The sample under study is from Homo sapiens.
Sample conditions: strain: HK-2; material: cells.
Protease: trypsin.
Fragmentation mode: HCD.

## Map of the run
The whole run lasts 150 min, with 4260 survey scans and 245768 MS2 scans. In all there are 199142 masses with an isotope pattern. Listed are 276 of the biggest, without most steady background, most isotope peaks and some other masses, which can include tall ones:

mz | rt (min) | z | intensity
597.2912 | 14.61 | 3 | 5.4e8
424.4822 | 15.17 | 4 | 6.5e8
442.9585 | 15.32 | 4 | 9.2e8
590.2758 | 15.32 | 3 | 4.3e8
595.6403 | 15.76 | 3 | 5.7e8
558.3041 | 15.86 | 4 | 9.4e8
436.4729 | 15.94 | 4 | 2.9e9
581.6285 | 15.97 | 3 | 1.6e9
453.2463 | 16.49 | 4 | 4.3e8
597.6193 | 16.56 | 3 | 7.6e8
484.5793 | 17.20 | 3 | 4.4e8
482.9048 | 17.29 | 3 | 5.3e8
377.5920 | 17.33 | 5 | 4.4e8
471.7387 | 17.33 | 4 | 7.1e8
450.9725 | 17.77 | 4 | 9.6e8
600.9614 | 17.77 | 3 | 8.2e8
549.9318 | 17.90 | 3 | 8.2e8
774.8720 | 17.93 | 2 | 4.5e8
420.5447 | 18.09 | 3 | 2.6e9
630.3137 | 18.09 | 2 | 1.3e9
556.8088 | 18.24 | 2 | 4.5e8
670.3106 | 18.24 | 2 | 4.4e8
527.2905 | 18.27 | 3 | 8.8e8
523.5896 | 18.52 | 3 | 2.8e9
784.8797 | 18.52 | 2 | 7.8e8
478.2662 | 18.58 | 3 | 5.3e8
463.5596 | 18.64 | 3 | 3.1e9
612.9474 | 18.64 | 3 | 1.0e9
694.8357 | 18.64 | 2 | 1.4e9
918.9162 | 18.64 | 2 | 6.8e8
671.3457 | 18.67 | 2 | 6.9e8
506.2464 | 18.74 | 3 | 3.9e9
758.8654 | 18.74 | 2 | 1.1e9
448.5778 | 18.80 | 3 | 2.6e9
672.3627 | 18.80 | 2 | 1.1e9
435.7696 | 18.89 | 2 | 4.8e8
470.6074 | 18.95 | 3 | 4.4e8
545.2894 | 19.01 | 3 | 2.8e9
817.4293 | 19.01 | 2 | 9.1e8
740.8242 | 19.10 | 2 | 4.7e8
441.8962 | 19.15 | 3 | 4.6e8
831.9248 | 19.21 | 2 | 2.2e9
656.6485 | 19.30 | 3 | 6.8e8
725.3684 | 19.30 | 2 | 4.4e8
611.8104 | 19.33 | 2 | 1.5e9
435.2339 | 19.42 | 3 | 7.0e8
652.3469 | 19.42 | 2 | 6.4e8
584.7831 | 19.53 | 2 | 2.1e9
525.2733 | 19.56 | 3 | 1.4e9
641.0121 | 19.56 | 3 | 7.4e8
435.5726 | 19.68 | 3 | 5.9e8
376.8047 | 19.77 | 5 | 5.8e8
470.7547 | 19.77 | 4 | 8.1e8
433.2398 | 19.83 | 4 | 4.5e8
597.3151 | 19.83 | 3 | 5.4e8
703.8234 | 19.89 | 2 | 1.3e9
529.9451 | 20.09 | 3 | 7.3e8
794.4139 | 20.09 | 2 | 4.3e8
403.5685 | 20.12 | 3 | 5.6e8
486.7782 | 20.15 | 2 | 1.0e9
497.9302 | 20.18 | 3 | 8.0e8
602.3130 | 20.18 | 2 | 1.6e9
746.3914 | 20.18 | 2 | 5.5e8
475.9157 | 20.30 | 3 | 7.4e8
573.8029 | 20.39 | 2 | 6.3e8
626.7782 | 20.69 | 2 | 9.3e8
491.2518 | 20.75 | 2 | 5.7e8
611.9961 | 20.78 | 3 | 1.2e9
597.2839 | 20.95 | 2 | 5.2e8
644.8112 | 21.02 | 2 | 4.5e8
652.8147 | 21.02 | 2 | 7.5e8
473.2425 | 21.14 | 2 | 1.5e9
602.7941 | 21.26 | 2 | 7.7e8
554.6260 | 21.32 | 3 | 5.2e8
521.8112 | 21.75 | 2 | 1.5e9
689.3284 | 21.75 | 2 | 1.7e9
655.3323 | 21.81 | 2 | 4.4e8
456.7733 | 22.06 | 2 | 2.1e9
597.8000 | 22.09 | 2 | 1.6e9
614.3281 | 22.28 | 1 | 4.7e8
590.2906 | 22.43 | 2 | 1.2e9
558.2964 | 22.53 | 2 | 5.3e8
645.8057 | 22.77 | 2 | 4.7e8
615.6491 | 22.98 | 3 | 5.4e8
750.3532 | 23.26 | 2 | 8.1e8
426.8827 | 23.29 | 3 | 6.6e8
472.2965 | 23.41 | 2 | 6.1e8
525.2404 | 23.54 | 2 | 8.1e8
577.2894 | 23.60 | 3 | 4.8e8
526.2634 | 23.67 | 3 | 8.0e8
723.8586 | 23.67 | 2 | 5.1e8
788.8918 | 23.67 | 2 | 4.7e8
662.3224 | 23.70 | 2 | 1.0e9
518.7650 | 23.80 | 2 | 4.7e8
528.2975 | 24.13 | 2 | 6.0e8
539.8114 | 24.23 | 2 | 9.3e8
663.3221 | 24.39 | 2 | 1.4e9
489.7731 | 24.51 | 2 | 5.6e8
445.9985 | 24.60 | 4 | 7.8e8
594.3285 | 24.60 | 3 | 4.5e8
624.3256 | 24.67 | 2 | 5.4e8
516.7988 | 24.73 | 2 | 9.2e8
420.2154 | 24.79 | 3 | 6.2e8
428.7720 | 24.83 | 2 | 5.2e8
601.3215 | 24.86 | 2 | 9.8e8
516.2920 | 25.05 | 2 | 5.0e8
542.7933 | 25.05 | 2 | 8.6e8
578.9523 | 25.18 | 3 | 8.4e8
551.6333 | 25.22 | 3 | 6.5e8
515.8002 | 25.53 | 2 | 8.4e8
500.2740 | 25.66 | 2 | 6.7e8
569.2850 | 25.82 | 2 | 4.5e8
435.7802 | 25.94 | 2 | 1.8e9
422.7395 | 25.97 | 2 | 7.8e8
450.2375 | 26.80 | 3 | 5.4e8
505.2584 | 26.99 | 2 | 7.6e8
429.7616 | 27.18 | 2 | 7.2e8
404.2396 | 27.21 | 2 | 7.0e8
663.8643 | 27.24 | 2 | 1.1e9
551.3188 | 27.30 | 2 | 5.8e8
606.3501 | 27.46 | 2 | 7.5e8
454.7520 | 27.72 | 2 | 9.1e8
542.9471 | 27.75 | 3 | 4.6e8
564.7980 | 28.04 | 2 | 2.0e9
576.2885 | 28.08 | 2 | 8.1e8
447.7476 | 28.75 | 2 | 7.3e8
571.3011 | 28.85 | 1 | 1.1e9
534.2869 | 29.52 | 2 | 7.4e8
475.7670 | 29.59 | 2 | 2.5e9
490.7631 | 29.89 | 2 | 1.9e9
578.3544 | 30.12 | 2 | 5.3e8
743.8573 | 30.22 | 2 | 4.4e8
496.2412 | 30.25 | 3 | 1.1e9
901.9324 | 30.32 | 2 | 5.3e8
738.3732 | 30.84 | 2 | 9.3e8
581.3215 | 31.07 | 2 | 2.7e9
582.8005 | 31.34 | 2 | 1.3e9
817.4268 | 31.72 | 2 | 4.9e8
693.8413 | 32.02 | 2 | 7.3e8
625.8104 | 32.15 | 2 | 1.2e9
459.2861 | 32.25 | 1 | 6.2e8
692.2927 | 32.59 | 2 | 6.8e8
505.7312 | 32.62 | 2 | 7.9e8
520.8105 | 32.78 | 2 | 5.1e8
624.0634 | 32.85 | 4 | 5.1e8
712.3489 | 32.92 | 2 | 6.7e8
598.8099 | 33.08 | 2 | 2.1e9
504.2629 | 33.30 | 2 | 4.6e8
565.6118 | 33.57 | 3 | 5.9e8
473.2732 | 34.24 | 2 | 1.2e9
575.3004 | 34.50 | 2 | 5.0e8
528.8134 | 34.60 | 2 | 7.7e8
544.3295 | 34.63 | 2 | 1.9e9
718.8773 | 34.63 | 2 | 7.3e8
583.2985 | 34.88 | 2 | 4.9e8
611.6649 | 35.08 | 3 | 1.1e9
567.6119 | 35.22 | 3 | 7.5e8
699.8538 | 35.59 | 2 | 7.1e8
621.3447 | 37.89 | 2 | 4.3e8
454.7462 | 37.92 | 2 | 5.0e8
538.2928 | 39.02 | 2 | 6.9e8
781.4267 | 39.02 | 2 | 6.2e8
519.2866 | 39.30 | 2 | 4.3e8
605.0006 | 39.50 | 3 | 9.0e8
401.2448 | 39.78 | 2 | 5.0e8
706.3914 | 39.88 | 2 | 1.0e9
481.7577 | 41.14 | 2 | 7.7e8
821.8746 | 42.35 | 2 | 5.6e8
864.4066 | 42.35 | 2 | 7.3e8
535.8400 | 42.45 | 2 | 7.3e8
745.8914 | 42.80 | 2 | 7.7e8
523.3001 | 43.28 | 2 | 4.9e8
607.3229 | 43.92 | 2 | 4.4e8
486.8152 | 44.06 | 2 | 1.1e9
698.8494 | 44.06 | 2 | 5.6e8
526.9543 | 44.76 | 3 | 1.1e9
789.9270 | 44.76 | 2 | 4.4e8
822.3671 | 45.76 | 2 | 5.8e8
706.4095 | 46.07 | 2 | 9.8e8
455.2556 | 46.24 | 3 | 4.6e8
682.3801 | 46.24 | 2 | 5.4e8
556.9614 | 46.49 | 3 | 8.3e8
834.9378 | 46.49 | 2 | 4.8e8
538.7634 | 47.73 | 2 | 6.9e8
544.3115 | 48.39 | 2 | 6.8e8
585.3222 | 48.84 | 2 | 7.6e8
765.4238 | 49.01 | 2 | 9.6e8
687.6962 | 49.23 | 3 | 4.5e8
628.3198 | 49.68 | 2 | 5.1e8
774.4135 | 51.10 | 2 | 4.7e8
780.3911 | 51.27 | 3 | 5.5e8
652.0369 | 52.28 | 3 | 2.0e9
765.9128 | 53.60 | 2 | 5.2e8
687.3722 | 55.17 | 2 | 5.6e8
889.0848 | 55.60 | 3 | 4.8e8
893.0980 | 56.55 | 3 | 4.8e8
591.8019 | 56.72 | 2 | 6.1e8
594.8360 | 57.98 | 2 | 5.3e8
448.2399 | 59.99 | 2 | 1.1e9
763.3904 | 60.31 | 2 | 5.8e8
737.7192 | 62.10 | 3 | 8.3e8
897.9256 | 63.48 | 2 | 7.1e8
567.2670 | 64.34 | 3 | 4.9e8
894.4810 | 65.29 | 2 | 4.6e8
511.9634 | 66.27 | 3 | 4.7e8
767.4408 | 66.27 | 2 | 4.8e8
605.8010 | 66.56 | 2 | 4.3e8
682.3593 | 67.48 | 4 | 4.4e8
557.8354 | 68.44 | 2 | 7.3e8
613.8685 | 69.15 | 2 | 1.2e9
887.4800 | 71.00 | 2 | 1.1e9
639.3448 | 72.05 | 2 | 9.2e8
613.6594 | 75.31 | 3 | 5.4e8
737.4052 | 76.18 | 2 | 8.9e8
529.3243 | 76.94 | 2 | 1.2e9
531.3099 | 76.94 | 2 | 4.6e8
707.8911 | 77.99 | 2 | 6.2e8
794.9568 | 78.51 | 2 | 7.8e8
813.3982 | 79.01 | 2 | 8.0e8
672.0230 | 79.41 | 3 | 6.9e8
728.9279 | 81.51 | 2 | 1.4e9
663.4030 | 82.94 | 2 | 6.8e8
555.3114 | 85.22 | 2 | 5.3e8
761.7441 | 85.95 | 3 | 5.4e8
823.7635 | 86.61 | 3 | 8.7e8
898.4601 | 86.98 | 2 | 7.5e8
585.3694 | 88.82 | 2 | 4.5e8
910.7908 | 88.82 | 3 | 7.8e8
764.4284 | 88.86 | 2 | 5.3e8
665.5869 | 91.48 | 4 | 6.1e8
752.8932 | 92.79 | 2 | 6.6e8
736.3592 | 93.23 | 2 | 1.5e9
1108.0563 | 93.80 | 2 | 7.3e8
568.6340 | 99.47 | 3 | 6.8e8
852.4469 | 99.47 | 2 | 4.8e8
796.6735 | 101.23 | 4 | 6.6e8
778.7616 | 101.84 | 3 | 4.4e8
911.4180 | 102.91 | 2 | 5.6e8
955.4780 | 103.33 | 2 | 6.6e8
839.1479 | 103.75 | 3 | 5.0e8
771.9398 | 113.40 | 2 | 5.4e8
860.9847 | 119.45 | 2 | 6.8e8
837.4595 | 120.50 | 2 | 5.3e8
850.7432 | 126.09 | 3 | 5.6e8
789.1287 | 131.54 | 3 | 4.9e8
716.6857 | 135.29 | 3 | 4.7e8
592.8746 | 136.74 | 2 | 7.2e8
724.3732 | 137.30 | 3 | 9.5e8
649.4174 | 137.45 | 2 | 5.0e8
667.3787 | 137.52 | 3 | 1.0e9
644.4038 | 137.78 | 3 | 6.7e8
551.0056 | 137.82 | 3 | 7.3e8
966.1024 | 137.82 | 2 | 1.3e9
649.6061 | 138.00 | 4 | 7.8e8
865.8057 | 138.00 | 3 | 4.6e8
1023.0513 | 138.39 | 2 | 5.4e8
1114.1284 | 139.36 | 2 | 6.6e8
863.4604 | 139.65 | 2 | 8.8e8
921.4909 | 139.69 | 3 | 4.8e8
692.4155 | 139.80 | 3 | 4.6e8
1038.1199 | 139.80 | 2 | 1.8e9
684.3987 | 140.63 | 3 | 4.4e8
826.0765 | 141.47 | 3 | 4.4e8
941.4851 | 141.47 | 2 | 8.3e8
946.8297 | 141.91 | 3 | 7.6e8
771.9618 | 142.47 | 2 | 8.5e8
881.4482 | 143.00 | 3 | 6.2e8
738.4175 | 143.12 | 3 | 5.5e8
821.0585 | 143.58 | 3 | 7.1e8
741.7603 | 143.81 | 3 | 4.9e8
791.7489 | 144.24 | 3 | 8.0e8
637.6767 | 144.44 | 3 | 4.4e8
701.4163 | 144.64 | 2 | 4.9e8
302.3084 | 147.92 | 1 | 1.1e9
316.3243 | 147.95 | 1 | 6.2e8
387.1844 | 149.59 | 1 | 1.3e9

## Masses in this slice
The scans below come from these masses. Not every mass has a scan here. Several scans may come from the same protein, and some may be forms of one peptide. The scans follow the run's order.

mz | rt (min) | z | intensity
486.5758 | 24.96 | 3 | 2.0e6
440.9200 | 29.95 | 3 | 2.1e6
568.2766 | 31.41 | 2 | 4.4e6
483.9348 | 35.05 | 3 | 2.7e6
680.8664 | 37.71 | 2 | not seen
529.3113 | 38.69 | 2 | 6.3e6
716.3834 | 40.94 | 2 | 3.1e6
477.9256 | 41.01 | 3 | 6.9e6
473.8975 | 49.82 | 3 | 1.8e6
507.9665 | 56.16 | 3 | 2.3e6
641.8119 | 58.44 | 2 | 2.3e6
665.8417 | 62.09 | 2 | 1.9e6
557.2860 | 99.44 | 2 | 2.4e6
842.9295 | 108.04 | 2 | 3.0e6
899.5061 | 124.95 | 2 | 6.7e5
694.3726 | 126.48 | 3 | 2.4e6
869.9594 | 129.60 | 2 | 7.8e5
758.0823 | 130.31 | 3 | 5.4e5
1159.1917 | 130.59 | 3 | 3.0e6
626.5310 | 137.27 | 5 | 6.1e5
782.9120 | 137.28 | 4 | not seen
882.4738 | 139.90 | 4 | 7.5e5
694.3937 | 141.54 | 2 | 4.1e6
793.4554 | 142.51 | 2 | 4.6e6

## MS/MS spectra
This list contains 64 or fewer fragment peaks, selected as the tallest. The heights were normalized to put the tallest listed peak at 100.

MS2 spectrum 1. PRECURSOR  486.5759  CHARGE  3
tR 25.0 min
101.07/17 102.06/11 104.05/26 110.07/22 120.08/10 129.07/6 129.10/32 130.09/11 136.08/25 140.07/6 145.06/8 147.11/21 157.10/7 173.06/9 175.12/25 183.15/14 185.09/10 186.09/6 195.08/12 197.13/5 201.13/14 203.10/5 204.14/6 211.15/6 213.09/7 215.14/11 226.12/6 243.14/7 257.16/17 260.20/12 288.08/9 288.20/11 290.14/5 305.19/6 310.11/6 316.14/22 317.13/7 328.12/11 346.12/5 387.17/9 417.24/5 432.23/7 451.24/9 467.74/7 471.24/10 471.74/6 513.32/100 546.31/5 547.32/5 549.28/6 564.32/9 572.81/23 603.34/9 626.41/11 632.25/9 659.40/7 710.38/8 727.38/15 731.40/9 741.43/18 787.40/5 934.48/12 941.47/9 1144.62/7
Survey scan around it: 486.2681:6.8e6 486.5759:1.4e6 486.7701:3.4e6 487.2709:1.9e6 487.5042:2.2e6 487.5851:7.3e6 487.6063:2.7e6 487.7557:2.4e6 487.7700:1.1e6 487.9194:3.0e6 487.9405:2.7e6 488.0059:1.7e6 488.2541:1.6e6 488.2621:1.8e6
Ions assigned: Imm-Y 136.08, y(1) 175.12, Imm-H 110.07, y(5) 727.38, Imm-E 102.06, Imm-F 120.08, y(3) 451.24, b(6) 632.25, y(4) 564.32, y(3)++ 226.12, y(4)-H2O 546.31
Peptide: DHHGNAVYLFER, 75%

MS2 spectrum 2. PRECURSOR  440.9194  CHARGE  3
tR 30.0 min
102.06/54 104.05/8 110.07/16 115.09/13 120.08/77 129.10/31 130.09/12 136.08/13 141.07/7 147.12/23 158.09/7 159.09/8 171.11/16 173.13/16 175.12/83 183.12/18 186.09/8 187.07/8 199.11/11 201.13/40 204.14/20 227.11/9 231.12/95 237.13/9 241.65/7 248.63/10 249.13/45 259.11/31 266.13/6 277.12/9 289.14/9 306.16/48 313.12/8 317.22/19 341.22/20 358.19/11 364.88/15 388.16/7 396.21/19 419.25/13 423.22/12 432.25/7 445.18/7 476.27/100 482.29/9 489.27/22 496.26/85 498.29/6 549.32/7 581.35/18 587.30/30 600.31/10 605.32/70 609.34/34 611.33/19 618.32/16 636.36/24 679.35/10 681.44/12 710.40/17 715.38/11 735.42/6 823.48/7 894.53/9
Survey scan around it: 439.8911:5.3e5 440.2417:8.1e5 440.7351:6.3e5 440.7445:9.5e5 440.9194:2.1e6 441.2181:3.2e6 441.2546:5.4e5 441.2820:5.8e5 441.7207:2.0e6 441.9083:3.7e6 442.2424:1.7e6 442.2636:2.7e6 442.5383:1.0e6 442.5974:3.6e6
Ions assigned: y(1) 175.12, a(1) 102.06, y(5)++ 306.16, a(2) 201.13, y(9)-H2O++ 489.27, b(6) 611.33, b(7) 710.40, Imm-H 110.07, y(10)+++ 364.88, y(8) 894.53, y(4) 482.29, y(7) 823.48, y(1)-NH3 158.09, y(4)++ 241.65, y(9)++ 498.29
Peptide: EVPTALVEAHVR, 99%

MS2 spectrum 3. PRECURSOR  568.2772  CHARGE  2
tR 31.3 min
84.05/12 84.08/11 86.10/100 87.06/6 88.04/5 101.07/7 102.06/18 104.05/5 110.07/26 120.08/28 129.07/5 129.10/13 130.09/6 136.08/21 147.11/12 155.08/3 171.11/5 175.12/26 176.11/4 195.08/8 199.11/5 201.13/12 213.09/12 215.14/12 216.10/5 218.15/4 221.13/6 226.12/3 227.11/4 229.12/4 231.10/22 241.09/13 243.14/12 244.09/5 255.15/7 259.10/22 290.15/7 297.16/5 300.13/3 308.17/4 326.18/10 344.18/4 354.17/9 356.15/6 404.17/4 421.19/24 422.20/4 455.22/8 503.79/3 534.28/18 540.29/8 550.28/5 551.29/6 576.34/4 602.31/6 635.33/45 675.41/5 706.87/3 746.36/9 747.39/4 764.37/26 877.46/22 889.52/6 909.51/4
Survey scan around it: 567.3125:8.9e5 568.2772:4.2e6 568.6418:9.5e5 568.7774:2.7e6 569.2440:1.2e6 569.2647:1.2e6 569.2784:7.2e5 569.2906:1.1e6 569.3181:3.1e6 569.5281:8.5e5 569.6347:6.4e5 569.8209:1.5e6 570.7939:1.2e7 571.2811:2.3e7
Ions assigned: Imm-L/I 86.10, y(5) 635.33, y(1) 175.12, y(6) 764.37, y(3) 421.19, b(2) 259.10, a(2) 231.10, y(7) 877.46, y(4) 534.28, a(1) 102.06, b(2)-H2O 241.09, int EL 243.14, Imm-E-H2O 84.05, int TI 215.14, y(6)-H2O 746.36, b(3)-H2O 354.17, y(2) 290.15, Imm-D 88.04, Imm-M 104.05, a(3) 344.18
Peptide: EELETIMDR, 99%

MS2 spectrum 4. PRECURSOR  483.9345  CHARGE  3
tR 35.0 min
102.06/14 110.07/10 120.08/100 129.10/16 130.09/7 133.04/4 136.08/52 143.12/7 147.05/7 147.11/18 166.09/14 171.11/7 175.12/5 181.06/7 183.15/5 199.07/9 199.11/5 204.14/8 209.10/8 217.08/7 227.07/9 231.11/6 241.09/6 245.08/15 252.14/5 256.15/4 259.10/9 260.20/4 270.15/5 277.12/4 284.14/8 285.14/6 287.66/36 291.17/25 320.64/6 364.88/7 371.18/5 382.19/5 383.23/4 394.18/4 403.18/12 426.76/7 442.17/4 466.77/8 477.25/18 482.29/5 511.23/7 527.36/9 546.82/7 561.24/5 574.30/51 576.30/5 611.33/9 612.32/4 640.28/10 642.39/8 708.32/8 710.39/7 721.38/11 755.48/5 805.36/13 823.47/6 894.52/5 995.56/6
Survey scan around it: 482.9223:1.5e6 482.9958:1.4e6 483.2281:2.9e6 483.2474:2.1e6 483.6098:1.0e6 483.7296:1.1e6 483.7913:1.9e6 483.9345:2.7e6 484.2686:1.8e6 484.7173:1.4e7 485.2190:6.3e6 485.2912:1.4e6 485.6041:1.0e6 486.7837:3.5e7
Compared with scan 2, the neutral mass is about 129.05 Da heavier. Shared peaks include that scan's y(1), y(4), y(7), y(8) and y(10)+++.
Ions assigned: a(1) 102.06, Imm-H 110.07, b(2) 259.10, y(5) 611.33, y(6) 710.39, y(10)+++ 364.88, y(10)++ 546.82, y(9) 995.56, y(7) 823.47, b(2)-H2O 241.09, y(4) 482.29, y(8) 894.52, y(1) 175.12
Peptide: EEVPTALVEAHVR, 90%

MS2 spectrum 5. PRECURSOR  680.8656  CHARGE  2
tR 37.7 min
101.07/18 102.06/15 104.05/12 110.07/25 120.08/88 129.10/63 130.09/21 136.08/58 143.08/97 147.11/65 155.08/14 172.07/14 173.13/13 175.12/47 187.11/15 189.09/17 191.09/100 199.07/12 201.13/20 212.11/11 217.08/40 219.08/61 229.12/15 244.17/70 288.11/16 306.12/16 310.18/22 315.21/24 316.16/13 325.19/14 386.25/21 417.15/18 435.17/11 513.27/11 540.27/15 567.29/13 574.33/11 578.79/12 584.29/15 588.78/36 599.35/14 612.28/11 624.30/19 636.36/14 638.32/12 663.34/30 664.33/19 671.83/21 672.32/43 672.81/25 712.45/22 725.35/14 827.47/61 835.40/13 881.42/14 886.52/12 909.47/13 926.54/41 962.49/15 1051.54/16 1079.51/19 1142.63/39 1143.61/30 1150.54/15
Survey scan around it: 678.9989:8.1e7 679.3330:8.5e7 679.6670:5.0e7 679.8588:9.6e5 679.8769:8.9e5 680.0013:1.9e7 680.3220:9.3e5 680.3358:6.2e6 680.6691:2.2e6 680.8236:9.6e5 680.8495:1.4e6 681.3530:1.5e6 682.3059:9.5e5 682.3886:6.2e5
Ions assigned: y(1) 147.11, y(1)-H2O 129.10, Imm-Y 136.08, Imm-H 110.07, y(2) 310.18, y(1)-NH3 130.09, b(11) 1051.54, b(10)-H2O 962.49, b(7) 725.35, b(9) 909.47, y(8) 886.52
Peptide: GGSLC(+57.02)HILAAAYK, 75%

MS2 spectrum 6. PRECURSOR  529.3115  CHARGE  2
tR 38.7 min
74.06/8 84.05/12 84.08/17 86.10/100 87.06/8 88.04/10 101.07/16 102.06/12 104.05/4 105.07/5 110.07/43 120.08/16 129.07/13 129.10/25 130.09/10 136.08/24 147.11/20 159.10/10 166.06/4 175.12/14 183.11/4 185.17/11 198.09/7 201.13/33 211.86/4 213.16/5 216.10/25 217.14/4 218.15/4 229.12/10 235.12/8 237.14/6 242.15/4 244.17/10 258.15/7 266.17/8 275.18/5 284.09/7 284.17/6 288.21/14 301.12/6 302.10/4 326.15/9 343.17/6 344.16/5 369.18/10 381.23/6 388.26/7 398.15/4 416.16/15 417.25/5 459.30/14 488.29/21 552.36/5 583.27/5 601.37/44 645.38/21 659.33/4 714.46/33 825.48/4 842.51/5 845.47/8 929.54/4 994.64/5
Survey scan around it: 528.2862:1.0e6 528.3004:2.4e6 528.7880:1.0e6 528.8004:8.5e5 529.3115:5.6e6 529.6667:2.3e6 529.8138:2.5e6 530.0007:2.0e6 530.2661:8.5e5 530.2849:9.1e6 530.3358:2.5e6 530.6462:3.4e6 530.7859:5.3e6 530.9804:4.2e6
Ions assigned: Imm-L/I 86.10, y(5) 601.37, y(6) 714.46, b(3) 216.10, y(4) 488.29, a(2) 101.07, y(2) 288.21, y(1) 175.12, b(2) 129.07, Imm-E 102.06, Imm-E-H2O 84.05, b(4)-H2O 326.15, b(3)-H2O 198.09, b(4) 344.16, y(3) 417.25, y(7) 842.51, y(7)-NH3 825.48, y(8) 929.54
Peptide: GASQIIAEIR, 99%

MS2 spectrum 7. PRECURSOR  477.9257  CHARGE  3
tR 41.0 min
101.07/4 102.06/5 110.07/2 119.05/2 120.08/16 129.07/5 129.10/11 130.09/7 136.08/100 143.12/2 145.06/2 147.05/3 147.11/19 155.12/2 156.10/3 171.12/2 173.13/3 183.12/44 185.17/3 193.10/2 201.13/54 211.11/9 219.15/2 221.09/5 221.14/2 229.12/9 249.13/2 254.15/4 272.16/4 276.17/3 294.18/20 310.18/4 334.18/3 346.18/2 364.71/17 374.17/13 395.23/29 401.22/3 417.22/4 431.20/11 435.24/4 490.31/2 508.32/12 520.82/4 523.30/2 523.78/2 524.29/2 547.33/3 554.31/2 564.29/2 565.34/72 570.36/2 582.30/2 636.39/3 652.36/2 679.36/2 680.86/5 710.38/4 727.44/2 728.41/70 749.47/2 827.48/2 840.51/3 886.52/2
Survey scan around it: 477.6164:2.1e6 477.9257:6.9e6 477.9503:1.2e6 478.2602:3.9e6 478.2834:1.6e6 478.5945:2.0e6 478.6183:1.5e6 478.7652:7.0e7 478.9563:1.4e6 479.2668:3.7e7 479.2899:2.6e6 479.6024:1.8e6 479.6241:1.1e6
Ions assigned: Imm-Y 136.08, y(1) 147.11, y(1)-H2O 129.10, y(1)-NH3 130.09, y(13)++ 680.86, b(2) 129.07, y(12)+++ 435.24, y(2) 310.18, a(2) 101.07, y(6) 636.39, y(7) 749.47, Imm-H 110.07, y(8) 886.52, y(9)++ isotope 524.29, y(12)++ 652.36, y(5) 523.30, y(9)++ 523.78
Peptide: AGGSLC(+57.02)HILAAAYK, 99%

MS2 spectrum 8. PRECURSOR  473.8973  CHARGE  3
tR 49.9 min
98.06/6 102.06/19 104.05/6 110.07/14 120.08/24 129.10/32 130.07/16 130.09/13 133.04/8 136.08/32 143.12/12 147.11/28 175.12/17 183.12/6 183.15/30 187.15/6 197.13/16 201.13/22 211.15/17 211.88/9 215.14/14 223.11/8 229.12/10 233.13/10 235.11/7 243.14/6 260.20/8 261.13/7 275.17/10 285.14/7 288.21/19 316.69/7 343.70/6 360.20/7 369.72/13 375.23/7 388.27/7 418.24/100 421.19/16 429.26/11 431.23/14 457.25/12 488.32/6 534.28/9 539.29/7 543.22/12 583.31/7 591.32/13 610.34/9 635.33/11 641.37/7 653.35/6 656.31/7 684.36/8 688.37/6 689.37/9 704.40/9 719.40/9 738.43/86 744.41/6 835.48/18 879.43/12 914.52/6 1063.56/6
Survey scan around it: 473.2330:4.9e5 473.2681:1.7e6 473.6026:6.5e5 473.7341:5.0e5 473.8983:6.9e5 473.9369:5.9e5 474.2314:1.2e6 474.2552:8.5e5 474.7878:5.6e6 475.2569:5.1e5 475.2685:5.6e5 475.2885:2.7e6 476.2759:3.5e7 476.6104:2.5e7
Compared with scan 3, the neutral mass is about 284.13 Da heavier. Recurring here: that scan's y(1), y(3), y(4) and y(5). Moved by the same mass: scan 3's b(2) to 543.22 (b(4) here).
Ions assigned: Imm-F 120.08, Imm-E 102.06, y(1) 175.12, y(3) 421.19, Imm-H 110.07, b(4) 543.22, y(5) 635.33, y(4) 534.28, b(5) 656.31, b(2) 285.14, Imm-M 104.05
Peptide: HFEELETIMDR, 90%

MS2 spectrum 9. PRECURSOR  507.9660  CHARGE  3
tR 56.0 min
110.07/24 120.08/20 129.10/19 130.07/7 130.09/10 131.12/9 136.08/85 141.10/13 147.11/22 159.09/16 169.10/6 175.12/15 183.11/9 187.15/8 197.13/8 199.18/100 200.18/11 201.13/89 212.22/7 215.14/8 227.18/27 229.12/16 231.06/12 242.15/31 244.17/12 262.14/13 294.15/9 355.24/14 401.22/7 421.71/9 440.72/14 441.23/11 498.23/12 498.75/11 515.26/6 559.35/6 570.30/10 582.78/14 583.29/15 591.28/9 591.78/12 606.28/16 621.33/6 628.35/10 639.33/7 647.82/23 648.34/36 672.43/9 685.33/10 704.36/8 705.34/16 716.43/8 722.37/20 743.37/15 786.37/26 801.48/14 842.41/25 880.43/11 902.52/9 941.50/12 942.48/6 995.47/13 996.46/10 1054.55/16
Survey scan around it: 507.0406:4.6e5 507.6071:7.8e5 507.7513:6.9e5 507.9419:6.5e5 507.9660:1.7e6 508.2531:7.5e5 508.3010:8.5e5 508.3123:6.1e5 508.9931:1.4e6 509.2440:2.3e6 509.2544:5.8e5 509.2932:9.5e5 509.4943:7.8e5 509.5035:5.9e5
Ions assigned: a(2) 199.18, b(2) 227.18, y(7) 842.41, Imm-H 110.07, y(1) 147.11, y(1)-H2O 129.10, y(5) 606.28, y(9) 1054.55, y(6) 705.34, int ILQ 355.24, y(2) 262.14, y(1)-NH3 130.09, y(7)++ 421.71
Peptide: LILQLVHVSQEDK, 99%

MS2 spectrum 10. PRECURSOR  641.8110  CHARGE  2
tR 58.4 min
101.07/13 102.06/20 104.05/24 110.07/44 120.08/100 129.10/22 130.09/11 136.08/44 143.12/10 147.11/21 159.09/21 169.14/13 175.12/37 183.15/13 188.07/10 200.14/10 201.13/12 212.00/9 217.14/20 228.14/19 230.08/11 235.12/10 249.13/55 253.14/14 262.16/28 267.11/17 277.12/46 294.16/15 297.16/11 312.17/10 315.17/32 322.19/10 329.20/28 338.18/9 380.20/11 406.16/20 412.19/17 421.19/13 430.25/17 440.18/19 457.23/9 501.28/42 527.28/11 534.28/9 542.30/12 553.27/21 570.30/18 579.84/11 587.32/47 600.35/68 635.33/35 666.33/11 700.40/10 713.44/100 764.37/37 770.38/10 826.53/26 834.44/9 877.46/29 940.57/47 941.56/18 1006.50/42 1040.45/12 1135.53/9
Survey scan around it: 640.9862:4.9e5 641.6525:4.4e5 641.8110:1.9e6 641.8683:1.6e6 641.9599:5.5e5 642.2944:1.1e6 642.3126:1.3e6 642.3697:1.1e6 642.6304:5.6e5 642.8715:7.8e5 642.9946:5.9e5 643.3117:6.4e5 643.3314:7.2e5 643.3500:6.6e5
Compared with scan 8, this peptide measures about 137.06 Da lighter. Shared peaks include scan 8's y(1), y(3), y(4) and y(5). Moved by the same mass: that scan's b(4) to 406.16 (b(3) here).
Ions assigned: Imm-F 120.08, a(2) 249.13, b(2) 277.12, y(8) 1006.50, y(1) 175.12, y(6) 764.37, y(5) 635.33, y(7) 877.46, Imm-M 104.05, Imm-E 102.06, b(3) 406.16, y(3) 421.19, y(4) 534.28, y(9) 1135.53
Peptide: FEELETIMDR, 99%

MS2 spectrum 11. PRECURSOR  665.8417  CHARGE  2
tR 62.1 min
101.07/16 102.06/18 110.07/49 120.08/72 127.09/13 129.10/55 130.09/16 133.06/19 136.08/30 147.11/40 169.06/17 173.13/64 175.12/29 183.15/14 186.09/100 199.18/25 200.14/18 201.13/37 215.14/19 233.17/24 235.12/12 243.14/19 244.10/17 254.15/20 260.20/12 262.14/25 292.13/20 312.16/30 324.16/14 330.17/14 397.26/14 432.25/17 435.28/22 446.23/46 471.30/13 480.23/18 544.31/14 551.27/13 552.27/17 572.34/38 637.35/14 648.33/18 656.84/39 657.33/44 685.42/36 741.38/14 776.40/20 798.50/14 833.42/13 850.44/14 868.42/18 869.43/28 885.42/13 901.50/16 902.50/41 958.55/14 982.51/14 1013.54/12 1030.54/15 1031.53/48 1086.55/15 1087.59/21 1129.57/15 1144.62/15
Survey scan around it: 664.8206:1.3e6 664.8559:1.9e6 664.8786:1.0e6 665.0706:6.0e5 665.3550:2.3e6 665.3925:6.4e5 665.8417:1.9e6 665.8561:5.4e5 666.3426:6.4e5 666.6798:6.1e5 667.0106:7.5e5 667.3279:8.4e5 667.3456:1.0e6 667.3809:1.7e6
Ions assigned: Imm-F 120.08, Imm-H 110.07, parent-NH3++ 657.33, parent-H2O++ 656.84, y(4) 572.34, y(5) 685.42, y(1) 175.12, y(3) 435.28, y(8) 1087.59, Imm-E 102.06, b(2) 244.10, a(1) 101.07, y(7) 958.55, y(6) 798.50
Peptide: QDEC(+57.02)ILHFLR, 85%

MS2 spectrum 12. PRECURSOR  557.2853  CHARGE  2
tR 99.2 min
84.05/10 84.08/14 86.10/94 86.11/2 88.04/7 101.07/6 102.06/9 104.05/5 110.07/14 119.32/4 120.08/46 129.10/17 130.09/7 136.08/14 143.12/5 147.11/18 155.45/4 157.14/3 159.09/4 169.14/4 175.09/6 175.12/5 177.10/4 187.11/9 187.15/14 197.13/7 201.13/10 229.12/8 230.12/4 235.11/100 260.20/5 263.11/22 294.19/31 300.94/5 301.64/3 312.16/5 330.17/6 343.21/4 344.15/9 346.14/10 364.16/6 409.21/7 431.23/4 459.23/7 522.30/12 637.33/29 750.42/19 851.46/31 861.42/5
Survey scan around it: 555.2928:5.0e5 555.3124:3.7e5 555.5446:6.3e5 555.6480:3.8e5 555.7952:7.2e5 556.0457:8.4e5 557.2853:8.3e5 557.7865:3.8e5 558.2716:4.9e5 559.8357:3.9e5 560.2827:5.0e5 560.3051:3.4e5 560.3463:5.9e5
Ions assigned: a(2) 235.11, Imm-L/I 86.10, Imm-F 120.08, y(7) 851.46, y(2) 294.19, y(5) 637.33, b(2) 263.11, y(6) 750.42, y(1) 147.11, y(1)-H2O 129.10, Imm-K-NH3 84.08, y(4) 522.30, int ID-CO 201.13, b(3)-H2O 346.14, int DLD 344.15, int ID 229.12, a(1) 88.04, y(3) 409.21, y(1)-NH3 130.09, b(4)-H2O 459.23, int TID 330.17, b(3) 364.16, int TID-H2O 312.16
Peptide: DFTIDLDFK, 99%

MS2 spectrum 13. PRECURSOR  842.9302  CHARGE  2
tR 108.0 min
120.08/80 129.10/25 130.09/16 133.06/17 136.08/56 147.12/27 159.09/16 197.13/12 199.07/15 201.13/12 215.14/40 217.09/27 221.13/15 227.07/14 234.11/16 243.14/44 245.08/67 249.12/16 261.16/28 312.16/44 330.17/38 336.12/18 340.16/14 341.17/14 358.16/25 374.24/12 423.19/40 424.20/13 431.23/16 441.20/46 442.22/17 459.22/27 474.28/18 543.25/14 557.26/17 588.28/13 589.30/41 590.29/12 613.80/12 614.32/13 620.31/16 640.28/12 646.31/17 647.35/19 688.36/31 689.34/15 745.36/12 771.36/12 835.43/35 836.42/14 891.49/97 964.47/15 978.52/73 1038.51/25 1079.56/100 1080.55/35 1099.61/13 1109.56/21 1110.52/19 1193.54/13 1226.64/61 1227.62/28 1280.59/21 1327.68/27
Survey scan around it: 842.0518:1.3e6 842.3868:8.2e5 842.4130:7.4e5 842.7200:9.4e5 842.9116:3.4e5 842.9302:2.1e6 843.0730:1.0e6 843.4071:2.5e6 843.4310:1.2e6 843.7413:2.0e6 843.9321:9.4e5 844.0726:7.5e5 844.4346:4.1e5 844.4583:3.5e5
Ions assigned: y(9) 1079.56, y(7) 891.49, Imm-F 120.08, y(8) 978.52, b(2) 245.08, y(10) 1226.64, b(4)-H2O 441.20, int LT 215.14, a(3) 330.17, b(4) 459.22, y(1) 147.12, y(11) 1327.68, a(2) 217.09, b(9) 1038.51, b(3) 358.16, y(1)-H2O 129.10, y(5) 647.35, int PFC(+57.02)LQ 646.31, int TF 249.12, y(1)-NH3 130.09, int TF-CO 221.13, b(2)-H2O 227.07, b(3)-H2O 340.16, b(5)-H2O 588.28, y(3) 374.24, int LT-H2O 197.13
Peptide: EDLTFTSPFC(+57.02)LQVK, 99%

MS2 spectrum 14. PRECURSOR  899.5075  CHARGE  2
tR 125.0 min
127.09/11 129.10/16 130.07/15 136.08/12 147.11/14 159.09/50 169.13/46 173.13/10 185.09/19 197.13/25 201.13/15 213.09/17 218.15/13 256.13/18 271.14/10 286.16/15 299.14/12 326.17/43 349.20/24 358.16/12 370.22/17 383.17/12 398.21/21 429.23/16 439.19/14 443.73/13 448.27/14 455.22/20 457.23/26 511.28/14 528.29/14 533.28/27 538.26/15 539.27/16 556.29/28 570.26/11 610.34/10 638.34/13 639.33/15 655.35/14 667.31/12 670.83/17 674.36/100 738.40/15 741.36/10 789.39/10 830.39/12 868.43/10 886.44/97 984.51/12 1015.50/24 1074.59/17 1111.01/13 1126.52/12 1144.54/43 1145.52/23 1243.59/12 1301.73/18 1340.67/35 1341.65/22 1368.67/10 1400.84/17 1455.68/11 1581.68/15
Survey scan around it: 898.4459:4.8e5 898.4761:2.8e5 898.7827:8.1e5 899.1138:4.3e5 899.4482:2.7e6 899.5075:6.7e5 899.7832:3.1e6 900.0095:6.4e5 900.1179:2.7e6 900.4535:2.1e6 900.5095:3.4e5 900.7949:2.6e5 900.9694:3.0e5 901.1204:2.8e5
Ions assigned: y(5) 533.28, b(4) 398.21, b(2) 185.09, y(12) 1301.73, y(10) 1074.59, y(1)-H2O 129.10, y(1) 147.11, b(3) 299.14, a(3) 271.14
Peptide: SPNVVNLTLVDLPGMTK, 60%

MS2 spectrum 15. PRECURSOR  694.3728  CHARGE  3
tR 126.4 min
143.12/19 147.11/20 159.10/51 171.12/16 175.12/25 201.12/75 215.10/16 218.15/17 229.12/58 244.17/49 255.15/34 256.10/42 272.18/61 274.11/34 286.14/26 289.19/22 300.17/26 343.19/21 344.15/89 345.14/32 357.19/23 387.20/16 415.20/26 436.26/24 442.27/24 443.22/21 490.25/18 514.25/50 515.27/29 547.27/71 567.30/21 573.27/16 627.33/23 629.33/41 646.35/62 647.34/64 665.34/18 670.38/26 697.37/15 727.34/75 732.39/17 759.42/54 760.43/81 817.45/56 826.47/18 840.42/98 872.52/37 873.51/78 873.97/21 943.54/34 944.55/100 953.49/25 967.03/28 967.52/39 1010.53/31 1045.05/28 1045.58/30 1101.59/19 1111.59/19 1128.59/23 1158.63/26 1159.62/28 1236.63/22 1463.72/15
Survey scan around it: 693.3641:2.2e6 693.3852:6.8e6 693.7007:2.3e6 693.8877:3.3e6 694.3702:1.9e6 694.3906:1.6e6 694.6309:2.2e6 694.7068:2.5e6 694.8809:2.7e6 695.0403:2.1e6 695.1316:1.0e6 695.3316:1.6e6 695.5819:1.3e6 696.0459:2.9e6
Ions assigned: y(7) 840.42, y(2)-NH3 201.12, y(6) 727.34, y(9) 1010.53, b(6) 670.38, y(8) 953.49, b(4) 442.27, y(4) 436.26, b(12) 1128.59, y(3) 289.19, y(5) 567.30, y(1) 147.11, y(10) 1111.59, b(8) 826.47, y(2) 218.15, y(14)-H2O++ 697.37
Peptide: DKVVLDVGSGTGILC(+57.02)MFAAK, 99%

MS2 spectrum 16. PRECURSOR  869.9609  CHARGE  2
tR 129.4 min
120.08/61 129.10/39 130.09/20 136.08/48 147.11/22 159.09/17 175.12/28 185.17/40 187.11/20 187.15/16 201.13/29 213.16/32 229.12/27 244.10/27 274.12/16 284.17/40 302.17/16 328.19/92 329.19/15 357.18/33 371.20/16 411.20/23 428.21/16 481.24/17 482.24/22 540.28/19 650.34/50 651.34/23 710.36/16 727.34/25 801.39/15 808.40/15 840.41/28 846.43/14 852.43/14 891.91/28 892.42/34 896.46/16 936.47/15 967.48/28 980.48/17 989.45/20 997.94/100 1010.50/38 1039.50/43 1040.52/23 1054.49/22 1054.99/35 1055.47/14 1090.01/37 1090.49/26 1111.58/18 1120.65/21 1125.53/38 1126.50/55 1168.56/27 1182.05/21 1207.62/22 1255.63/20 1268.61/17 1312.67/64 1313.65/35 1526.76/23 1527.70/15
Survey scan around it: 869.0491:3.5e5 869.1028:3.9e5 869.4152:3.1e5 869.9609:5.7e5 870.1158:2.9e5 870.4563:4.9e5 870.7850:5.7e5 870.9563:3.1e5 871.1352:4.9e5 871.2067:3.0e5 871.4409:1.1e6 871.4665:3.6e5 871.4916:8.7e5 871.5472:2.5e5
Against scan 15, the neutral mass is about 342.19 Da lighter. Recurring here: that scan's y(1), y(6), y(7) and y(10). Moved by the same mass: scan 15's b(6) to 328.19 (b(3) here).
Ions assigned: b(3) 328.19, y(13) 1312.67, Imm-F 120.08, a(2) 185.17, y(1)-H2O 129.10, y(9) 1010.50, b(2) 213.16, y(2)-NH3 201.13, y(7) 840.41, y(6) 727.34, y(15) 1526.76, y(1) 147.11, y(12) 1255.63, y(1)-NH3 130.09, y(10) 1111.58, y(8)-NH3 936.47
Peptide: VLDVGSGTGILC(+57.02)MFAAK, 99%

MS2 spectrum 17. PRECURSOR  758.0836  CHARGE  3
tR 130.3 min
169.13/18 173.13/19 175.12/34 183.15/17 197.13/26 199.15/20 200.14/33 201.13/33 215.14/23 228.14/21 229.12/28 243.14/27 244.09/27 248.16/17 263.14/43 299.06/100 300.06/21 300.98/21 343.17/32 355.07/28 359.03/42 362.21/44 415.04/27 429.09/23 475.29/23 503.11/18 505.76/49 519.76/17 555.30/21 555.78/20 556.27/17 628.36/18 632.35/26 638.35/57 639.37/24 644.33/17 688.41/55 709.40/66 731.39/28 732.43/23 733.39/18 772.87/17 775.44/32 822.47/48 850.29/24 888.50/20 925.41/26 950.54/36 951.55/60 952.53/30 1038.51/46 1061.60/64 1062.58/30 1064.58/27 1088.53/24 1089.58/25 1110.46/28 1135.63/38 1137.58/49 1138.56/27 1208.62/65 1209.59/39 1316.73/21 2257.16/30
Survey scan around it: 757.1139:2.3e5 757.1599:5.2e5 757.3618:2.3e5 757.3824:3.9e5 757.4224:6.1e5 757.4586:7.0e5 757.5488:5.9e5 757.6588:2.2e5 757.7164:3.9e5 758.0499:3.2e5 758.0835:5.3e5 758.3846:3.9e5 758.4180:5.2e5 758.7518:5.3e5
Ions assigned: y(6) 709.40, b(11) 1208.62, y(5) 638.35, b(10) 1137.58, y(7) 822.47, b(9) 1038.51, y(3) 362.21, y(10) 1135.63, b(2) 201.13, y(9) 1064.58, b(8) 925.41, y(4) 475.29, a(2) 173.13, b(9)++ 519.76, y(2) 248.16
Peptide: VTNEMVHNLVAIELAYINTK, 99%

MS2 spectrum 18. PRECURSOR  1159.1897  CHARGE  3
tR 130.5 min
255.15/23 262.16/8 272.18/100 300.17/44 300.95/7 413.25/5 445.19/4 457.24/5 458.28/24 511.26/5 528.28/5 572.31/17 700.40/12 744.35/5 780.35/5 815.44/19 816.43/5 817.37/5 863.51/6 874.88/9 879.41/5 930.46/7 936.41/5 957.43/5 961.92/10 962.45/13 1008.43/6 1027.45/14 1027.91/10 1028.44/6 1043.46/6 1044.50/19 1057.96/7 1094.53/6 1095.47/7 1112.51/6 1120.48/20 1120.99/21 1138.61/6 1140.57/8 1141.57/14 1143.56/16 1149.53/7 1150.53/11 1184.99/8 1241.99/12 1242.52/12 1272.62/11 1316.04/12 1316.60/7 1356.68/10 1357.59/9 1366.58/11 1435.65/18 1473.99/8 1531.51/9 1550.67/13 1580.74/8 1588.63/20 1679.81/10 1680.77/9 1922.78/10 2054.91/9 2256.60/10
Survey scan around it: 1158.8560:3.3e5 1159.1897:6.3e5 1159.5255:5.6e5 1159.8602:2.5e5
Ions assigned: a(2) 272.18, b(2) 300.17, y(4) 458.28, y(18)++ 1120.48, y(7) 815.44, y(9) 1044.50, y(12) 1435.65, y(5) 572.31, y(10) 1143.56, y(17)++ 1027.45, y(20)++ 1242.52, y(21)++ 1316.04, y(6) 700.40, y(11) 1272.62, y(22)++ 1366.58, y(16)++ 961.92, y(22)-H2O++ 1357.59, y(19)++ 1184.99, y(8) 930.46, b(6) 744.35, b(4) 528.28, b(3) 413.25
Peptide: WILDTDTFN(+0.98)EWMNEEDYEVNDDKNPVSR, 95%

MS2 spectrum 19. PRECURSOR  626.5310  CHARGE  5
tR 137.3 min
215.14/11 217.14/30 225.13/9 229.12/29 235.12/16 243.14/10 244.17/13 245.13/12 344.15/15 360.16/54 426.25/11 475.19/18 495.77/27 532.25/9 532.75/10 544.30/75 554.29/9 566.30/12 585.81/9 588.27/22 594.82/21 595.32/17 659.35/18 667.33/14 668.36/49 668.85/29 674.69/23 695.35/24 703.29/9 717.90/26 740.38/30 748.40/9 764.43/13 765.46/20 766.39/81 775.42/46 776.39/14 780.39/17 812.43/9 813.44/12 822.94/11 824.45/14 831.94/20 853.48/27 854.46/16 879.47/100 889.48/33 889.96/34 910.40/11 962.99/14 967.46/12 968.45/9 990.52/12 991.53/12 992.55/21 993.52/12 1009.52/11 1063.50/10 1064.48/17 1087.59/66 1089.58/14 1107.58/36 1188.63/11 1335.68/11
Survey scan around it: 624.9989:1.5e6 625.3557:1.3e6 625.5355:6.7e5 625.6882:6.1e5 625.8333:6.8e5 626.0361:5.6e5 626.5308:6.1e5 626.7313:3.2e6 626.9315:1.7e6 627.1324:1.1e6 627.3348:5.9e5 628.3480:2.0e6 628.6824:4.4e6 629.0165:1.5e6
Ions assigned: b(8) 879.47, b(7) 766.39, y(9)++ 544.30, y(9) 1087.59, int DPF 360.16, y(11)++ 668.36, y(13)++ 775.42, b(10) 1107.58, y(6) 740.38, int PF-CO 217.14, int ID 229.12, y(8)++ 495.77, y(7) 853.48, y(12)++ 717.90, b(6) 695.35, y(17)+++ 674.69, int PFDLD 588.27, b(9) 992.55, y(10)++ 594.82, y(14)++ 831.94, y(11)-H2O++ 659.35, int DPFD 475.19, b(10)-H2O 1089.58, y(16)++ 962.99, b(12)-H2O++ 667.33, y(8) isotope 991.53, y(8) 990.52, int PF 245.13, b(5) 566.30, int LE-CO 215.14, y(10) 1188.63, y(11) 1335.68, y(14)-H2O++ 822.94, int LE 243.14, int LE-H2O 225.13, y(10)-H2O++ 585.81, b(10)++ 554.29
Peptide: VTDHLEALIDPFDLDVFTPHLNSNLHR, 99%

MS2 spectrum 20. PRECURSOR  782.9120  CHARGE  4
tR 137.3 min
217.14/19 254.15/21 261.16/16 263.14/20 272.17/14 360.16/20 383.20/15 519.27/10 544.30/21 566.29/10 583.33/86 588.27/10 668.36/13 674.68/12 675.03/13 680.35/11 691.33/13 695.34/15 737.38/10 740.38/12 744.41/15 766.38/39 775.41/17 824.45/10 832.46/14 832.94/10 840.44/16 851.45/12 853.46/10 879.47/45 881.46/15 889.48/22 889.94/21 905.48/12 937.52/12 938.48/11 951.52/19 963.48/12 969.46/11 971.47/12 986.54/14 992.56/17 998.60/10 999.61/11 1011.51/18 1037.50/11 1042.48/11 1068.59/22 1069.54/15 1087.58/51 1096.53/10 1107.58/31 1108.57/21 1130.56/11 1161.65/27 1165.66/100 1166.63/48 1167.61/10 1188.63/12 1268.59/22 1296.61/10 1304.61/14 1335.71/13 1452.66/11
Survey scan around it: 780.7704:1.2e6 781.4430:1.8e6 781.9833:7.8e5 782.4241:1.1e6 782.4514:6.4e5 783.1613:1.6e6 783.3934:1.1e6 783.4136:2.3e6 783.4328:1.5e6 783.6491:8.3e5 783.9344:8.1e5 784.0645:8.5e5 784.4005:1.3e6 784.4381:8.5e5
The same neutral mass as scan 19, in a different charge state and at about the same time. The peaks in common include scan 19's y(7), y(9), y(9)++, y(10), y(11), y(11)++, y(13)++ and y(17)+++.
Ions assigned: y(9) 1087.58, b(8) 879.47, b(7) 766.38, b(10) 1107.58, y(9)++ 544.30, int DPF 360.16, y(17)++ 1011.51, y(13)++ 775.41, b(9) 992.56, b(6) 695.34, y(11)++ 668.36, y(11) 1335.71, y(6) 740.38, y(10) 1188.63, y(17)+++ 674.68, y(24)+++ 938.48, b(5) 566.29, y(7) 853.46, int PFDLD 588.27
Peptide: VTDHLEALIDPFDLDVFTPHLNSNLHR, 90%

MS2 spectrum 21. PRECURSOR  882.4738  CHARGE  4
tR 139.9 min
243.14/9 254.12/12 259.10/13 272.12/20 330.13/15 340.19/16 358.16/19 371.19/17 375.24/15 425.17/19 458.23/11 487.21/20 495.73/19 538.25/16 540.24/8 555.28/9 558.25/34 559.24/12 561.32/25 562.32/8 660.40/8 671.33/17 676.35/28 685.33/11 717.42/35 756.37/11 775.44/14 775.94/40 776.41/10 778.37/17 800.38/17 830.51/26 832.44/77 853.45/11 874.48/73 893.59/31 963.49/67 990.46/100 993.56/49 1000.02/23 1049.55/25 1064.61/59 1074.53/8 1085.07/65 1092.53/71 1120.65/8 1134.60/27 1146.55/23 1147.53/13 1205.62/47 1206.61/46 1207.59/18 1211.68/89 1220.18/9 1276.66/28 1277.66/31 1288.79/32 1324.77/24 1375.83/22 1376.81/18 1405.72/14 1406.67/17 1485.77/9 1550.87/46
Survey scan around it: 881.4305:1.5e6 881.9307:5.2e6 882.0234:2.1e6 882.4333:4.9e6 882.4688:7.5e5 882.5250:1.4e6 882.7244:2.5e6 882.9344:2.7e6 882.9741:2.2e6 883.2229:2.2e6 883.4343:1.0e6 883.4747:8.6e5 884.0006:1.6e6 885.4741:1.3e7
Ions assigned: y(8) 990.46, b(20)++ 1085.07, b(21)++ 1134.60, b(19)++ 1049.55, b(18)++ 1000.02, y(10) 1146.55, y(8)-NH3++ 487.21, y(8)++ 495.73, y(6) 778.37, y(12)-NH3++ 671.33, b(13) 1485.77
Peptide: VSALEVEWHLLAHPSITDVAVIGVPDMTWGQR, 90%

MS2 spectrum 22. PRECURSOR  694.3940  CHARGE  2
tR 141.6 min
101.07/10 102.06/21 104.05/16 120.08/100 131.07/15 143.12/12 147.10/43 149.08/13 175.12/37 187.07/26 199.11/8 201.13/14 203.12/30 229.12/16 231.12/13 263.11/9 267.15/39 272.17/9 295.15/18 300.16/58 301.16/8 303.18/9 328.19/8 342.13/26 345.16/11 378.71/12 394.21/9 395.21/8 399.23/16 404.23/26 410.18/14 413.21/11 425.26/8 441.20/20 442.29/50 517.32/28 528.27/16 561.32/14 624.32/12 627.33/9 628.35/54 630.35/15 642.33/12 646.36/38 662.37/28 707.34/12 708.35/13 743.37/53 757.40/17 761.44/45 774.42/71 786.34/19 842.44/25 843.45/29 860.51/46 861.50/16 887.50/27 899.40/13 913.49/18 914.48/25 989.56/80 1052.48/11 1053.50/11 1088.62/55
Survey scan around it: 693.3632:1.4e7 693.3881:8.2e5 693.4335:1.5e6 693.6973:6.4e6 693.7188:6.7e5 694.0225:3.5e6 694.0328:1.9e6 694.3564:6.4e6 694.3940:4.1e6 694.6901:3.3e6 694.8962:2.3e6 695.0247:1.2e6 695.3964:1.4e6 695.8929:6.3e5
Ions assigned: y(8) 989.56, b(3) 300.16, y(9) 1088.62, y(7) 860.51, y(6) 761.44, y(1) 175.12, y(5) 662.37, b(2) 187.07, Imm-E 102.06, b(5) 528.27, b(4) 399.23, y(4) 561.32, b(6) 627.33, a(3) 272.17, int VEV 328.19
Peptide: DAIVEVVTC(+57.02)LLR, 99%

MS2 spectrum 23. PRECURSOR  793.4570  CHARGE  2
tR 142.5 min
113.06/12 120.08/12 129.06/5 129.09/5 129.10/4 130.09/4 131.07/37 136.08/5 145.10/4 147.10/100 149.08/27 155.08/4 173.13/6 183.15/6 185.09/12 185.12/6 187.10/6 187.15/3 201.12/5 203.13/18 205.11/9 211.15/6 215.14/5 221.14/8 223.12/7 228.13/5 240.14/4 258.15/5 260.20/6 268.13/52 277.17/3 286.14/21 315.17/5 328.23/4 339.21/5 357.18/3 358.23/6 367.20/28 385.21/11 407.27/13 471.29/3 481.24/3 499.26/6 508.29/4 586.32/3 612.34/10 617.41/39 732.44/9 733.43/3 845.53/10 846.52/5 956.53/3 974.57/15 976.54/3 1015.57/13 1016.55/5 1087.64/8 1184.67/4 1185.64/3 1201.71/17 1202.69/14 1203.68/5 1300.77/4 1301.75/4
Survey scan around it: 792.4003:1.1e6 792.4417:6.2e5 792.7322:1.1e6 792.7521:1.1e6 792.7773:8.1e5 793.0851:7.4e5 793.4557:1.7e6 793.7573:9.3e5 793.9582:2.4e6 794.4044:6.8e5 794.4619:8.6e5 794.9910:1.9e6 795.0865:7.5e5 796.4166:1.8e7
Ions assigned: b(3)-H2O 268.13, y(5) 617.41, b(4)-H2O 367.20, b(3) 286.14, y(10) 1201.71, y(8) 974.57, y(3) 407.27, Imm-F 120.08, b(4) 385.21, y(7) 845.53, b(6) 612.34, y(6) 732.44, y(9) 1087.64, y(2) 260.20, b(5) 499.26, int TVN 315.17, a(3) 258.15, y(11) 1300.77, y(10)-NH3 1184.67, y(1)-NH3 130.09, y(1)-H2O 129.10, b(5)-H2O 481.24, int NLE 357.18
Peptide: (+42.01)-AATVNLELDPIFLK, 99%

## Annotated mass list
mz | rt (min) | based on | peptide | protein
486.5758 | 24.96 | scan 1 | DHHGNAVYLFER (uncertain) | MCCC1, if the peptide is right
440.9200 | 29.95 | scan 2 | EVPTALVEAHVR | SMARCC2
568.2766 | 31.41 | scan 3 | EELETIMDR | SMARCC2 (or a close relative)
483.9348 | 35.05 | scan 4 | EEVPTALVEAHVR | SMARCC2
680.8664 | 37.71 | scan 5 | GGSLC(+57.02)HILAAAYK (uncertain) | SMARCC2, if the peptide is right
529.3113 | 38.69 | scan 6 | GASQIIAEIR | DNM1L
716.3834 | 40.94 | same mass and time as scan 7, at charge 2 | AGGSLC(+57.02)HILAAAYK | SMARCC2
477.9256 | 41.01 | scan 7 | AGGSLC(+57.02)HILAAAYK | SMARCC2
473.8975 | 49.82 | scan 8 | HFEELETIMDR | SMARCC2 (or a close relative)
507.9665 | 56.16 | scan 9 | LILQLVHVSQEDK | DNM1L
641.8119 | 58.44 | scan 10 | FEELETIMDR | SMARCC2 (or a close relative)
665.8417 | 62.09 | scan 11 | QDEC(+57.02)ILHFLR | SMARCC2 (or a close relative)
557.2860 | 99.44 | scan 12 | DFTIDLDFK | PRMT1
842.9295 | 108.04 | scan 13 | EDLTFTSPFC(+57.02)LQVK | PRMT1
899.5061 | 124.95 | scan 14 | SPNVVNLTLVDLPGMTK (uncertain) | DNM1L, if the peptide is right
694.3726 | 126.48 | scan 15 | DKVVLDVGSGTGILC(+57.02)MFAAK | PRMT1
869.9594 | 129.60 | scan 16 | VLDVGSGTGILC(+57.02)MFAAK | PRMT1
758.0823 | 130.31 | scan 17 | VTNEMVHNLVAIELAYINTK | DNM1L
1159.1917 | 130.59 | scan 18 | WILDTDTFN(+0.98)EWMNEEDYEVNDDKNPVSR | SMARCC2
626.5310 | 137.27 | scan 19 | VTDHLEALIDPFDLDVFTPHLNSNLHR | COG1
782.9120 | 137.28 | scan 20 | VTDHLEALIDPFDLDVFTPHLNSNLHR | COG1
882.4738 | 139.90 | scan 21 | VSALEVEWHLLAHPSITDVAVIGVPDMTWGQR | ACSF3
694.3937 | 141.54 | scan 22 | DAIVEVVTC(+57.02)LLR | DNM1L
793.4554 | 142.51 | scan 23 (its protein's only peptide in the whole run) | (+42.01)-AATVNLELDPIFLK | INTS12 (rests on one peptide)

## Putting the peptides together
- Scans 2, 3, 4, 7, 8, 10, 11 and 18: 8 peptides of SWI/SNF complex subunit SMARCC2 (SMARCC2, Q8TAQ2). These scans cover residues 86-99, 241-268, 632-641, 705-717 and 905-915 of its 1214 residues. 4 of the peptides could also come from a close relative. Scan 5 may belong here too.
- Scans 6, 9, 17 and 22: 4 peptides of Dynamin-1-like protein (DNM1L, O00429). These scans cover residues 63-75, 462-473, 478-497 and 722-731 of its 736 residues. Scan 14 may belong here too.
- Scans 12, 13, 15 and 16: 4 peptides of Protein arginine N-methyltransferase 1 (PRMT1, Q99873). These scans cover residues 89-108, 263-276 and 348-356 of its 371 residues.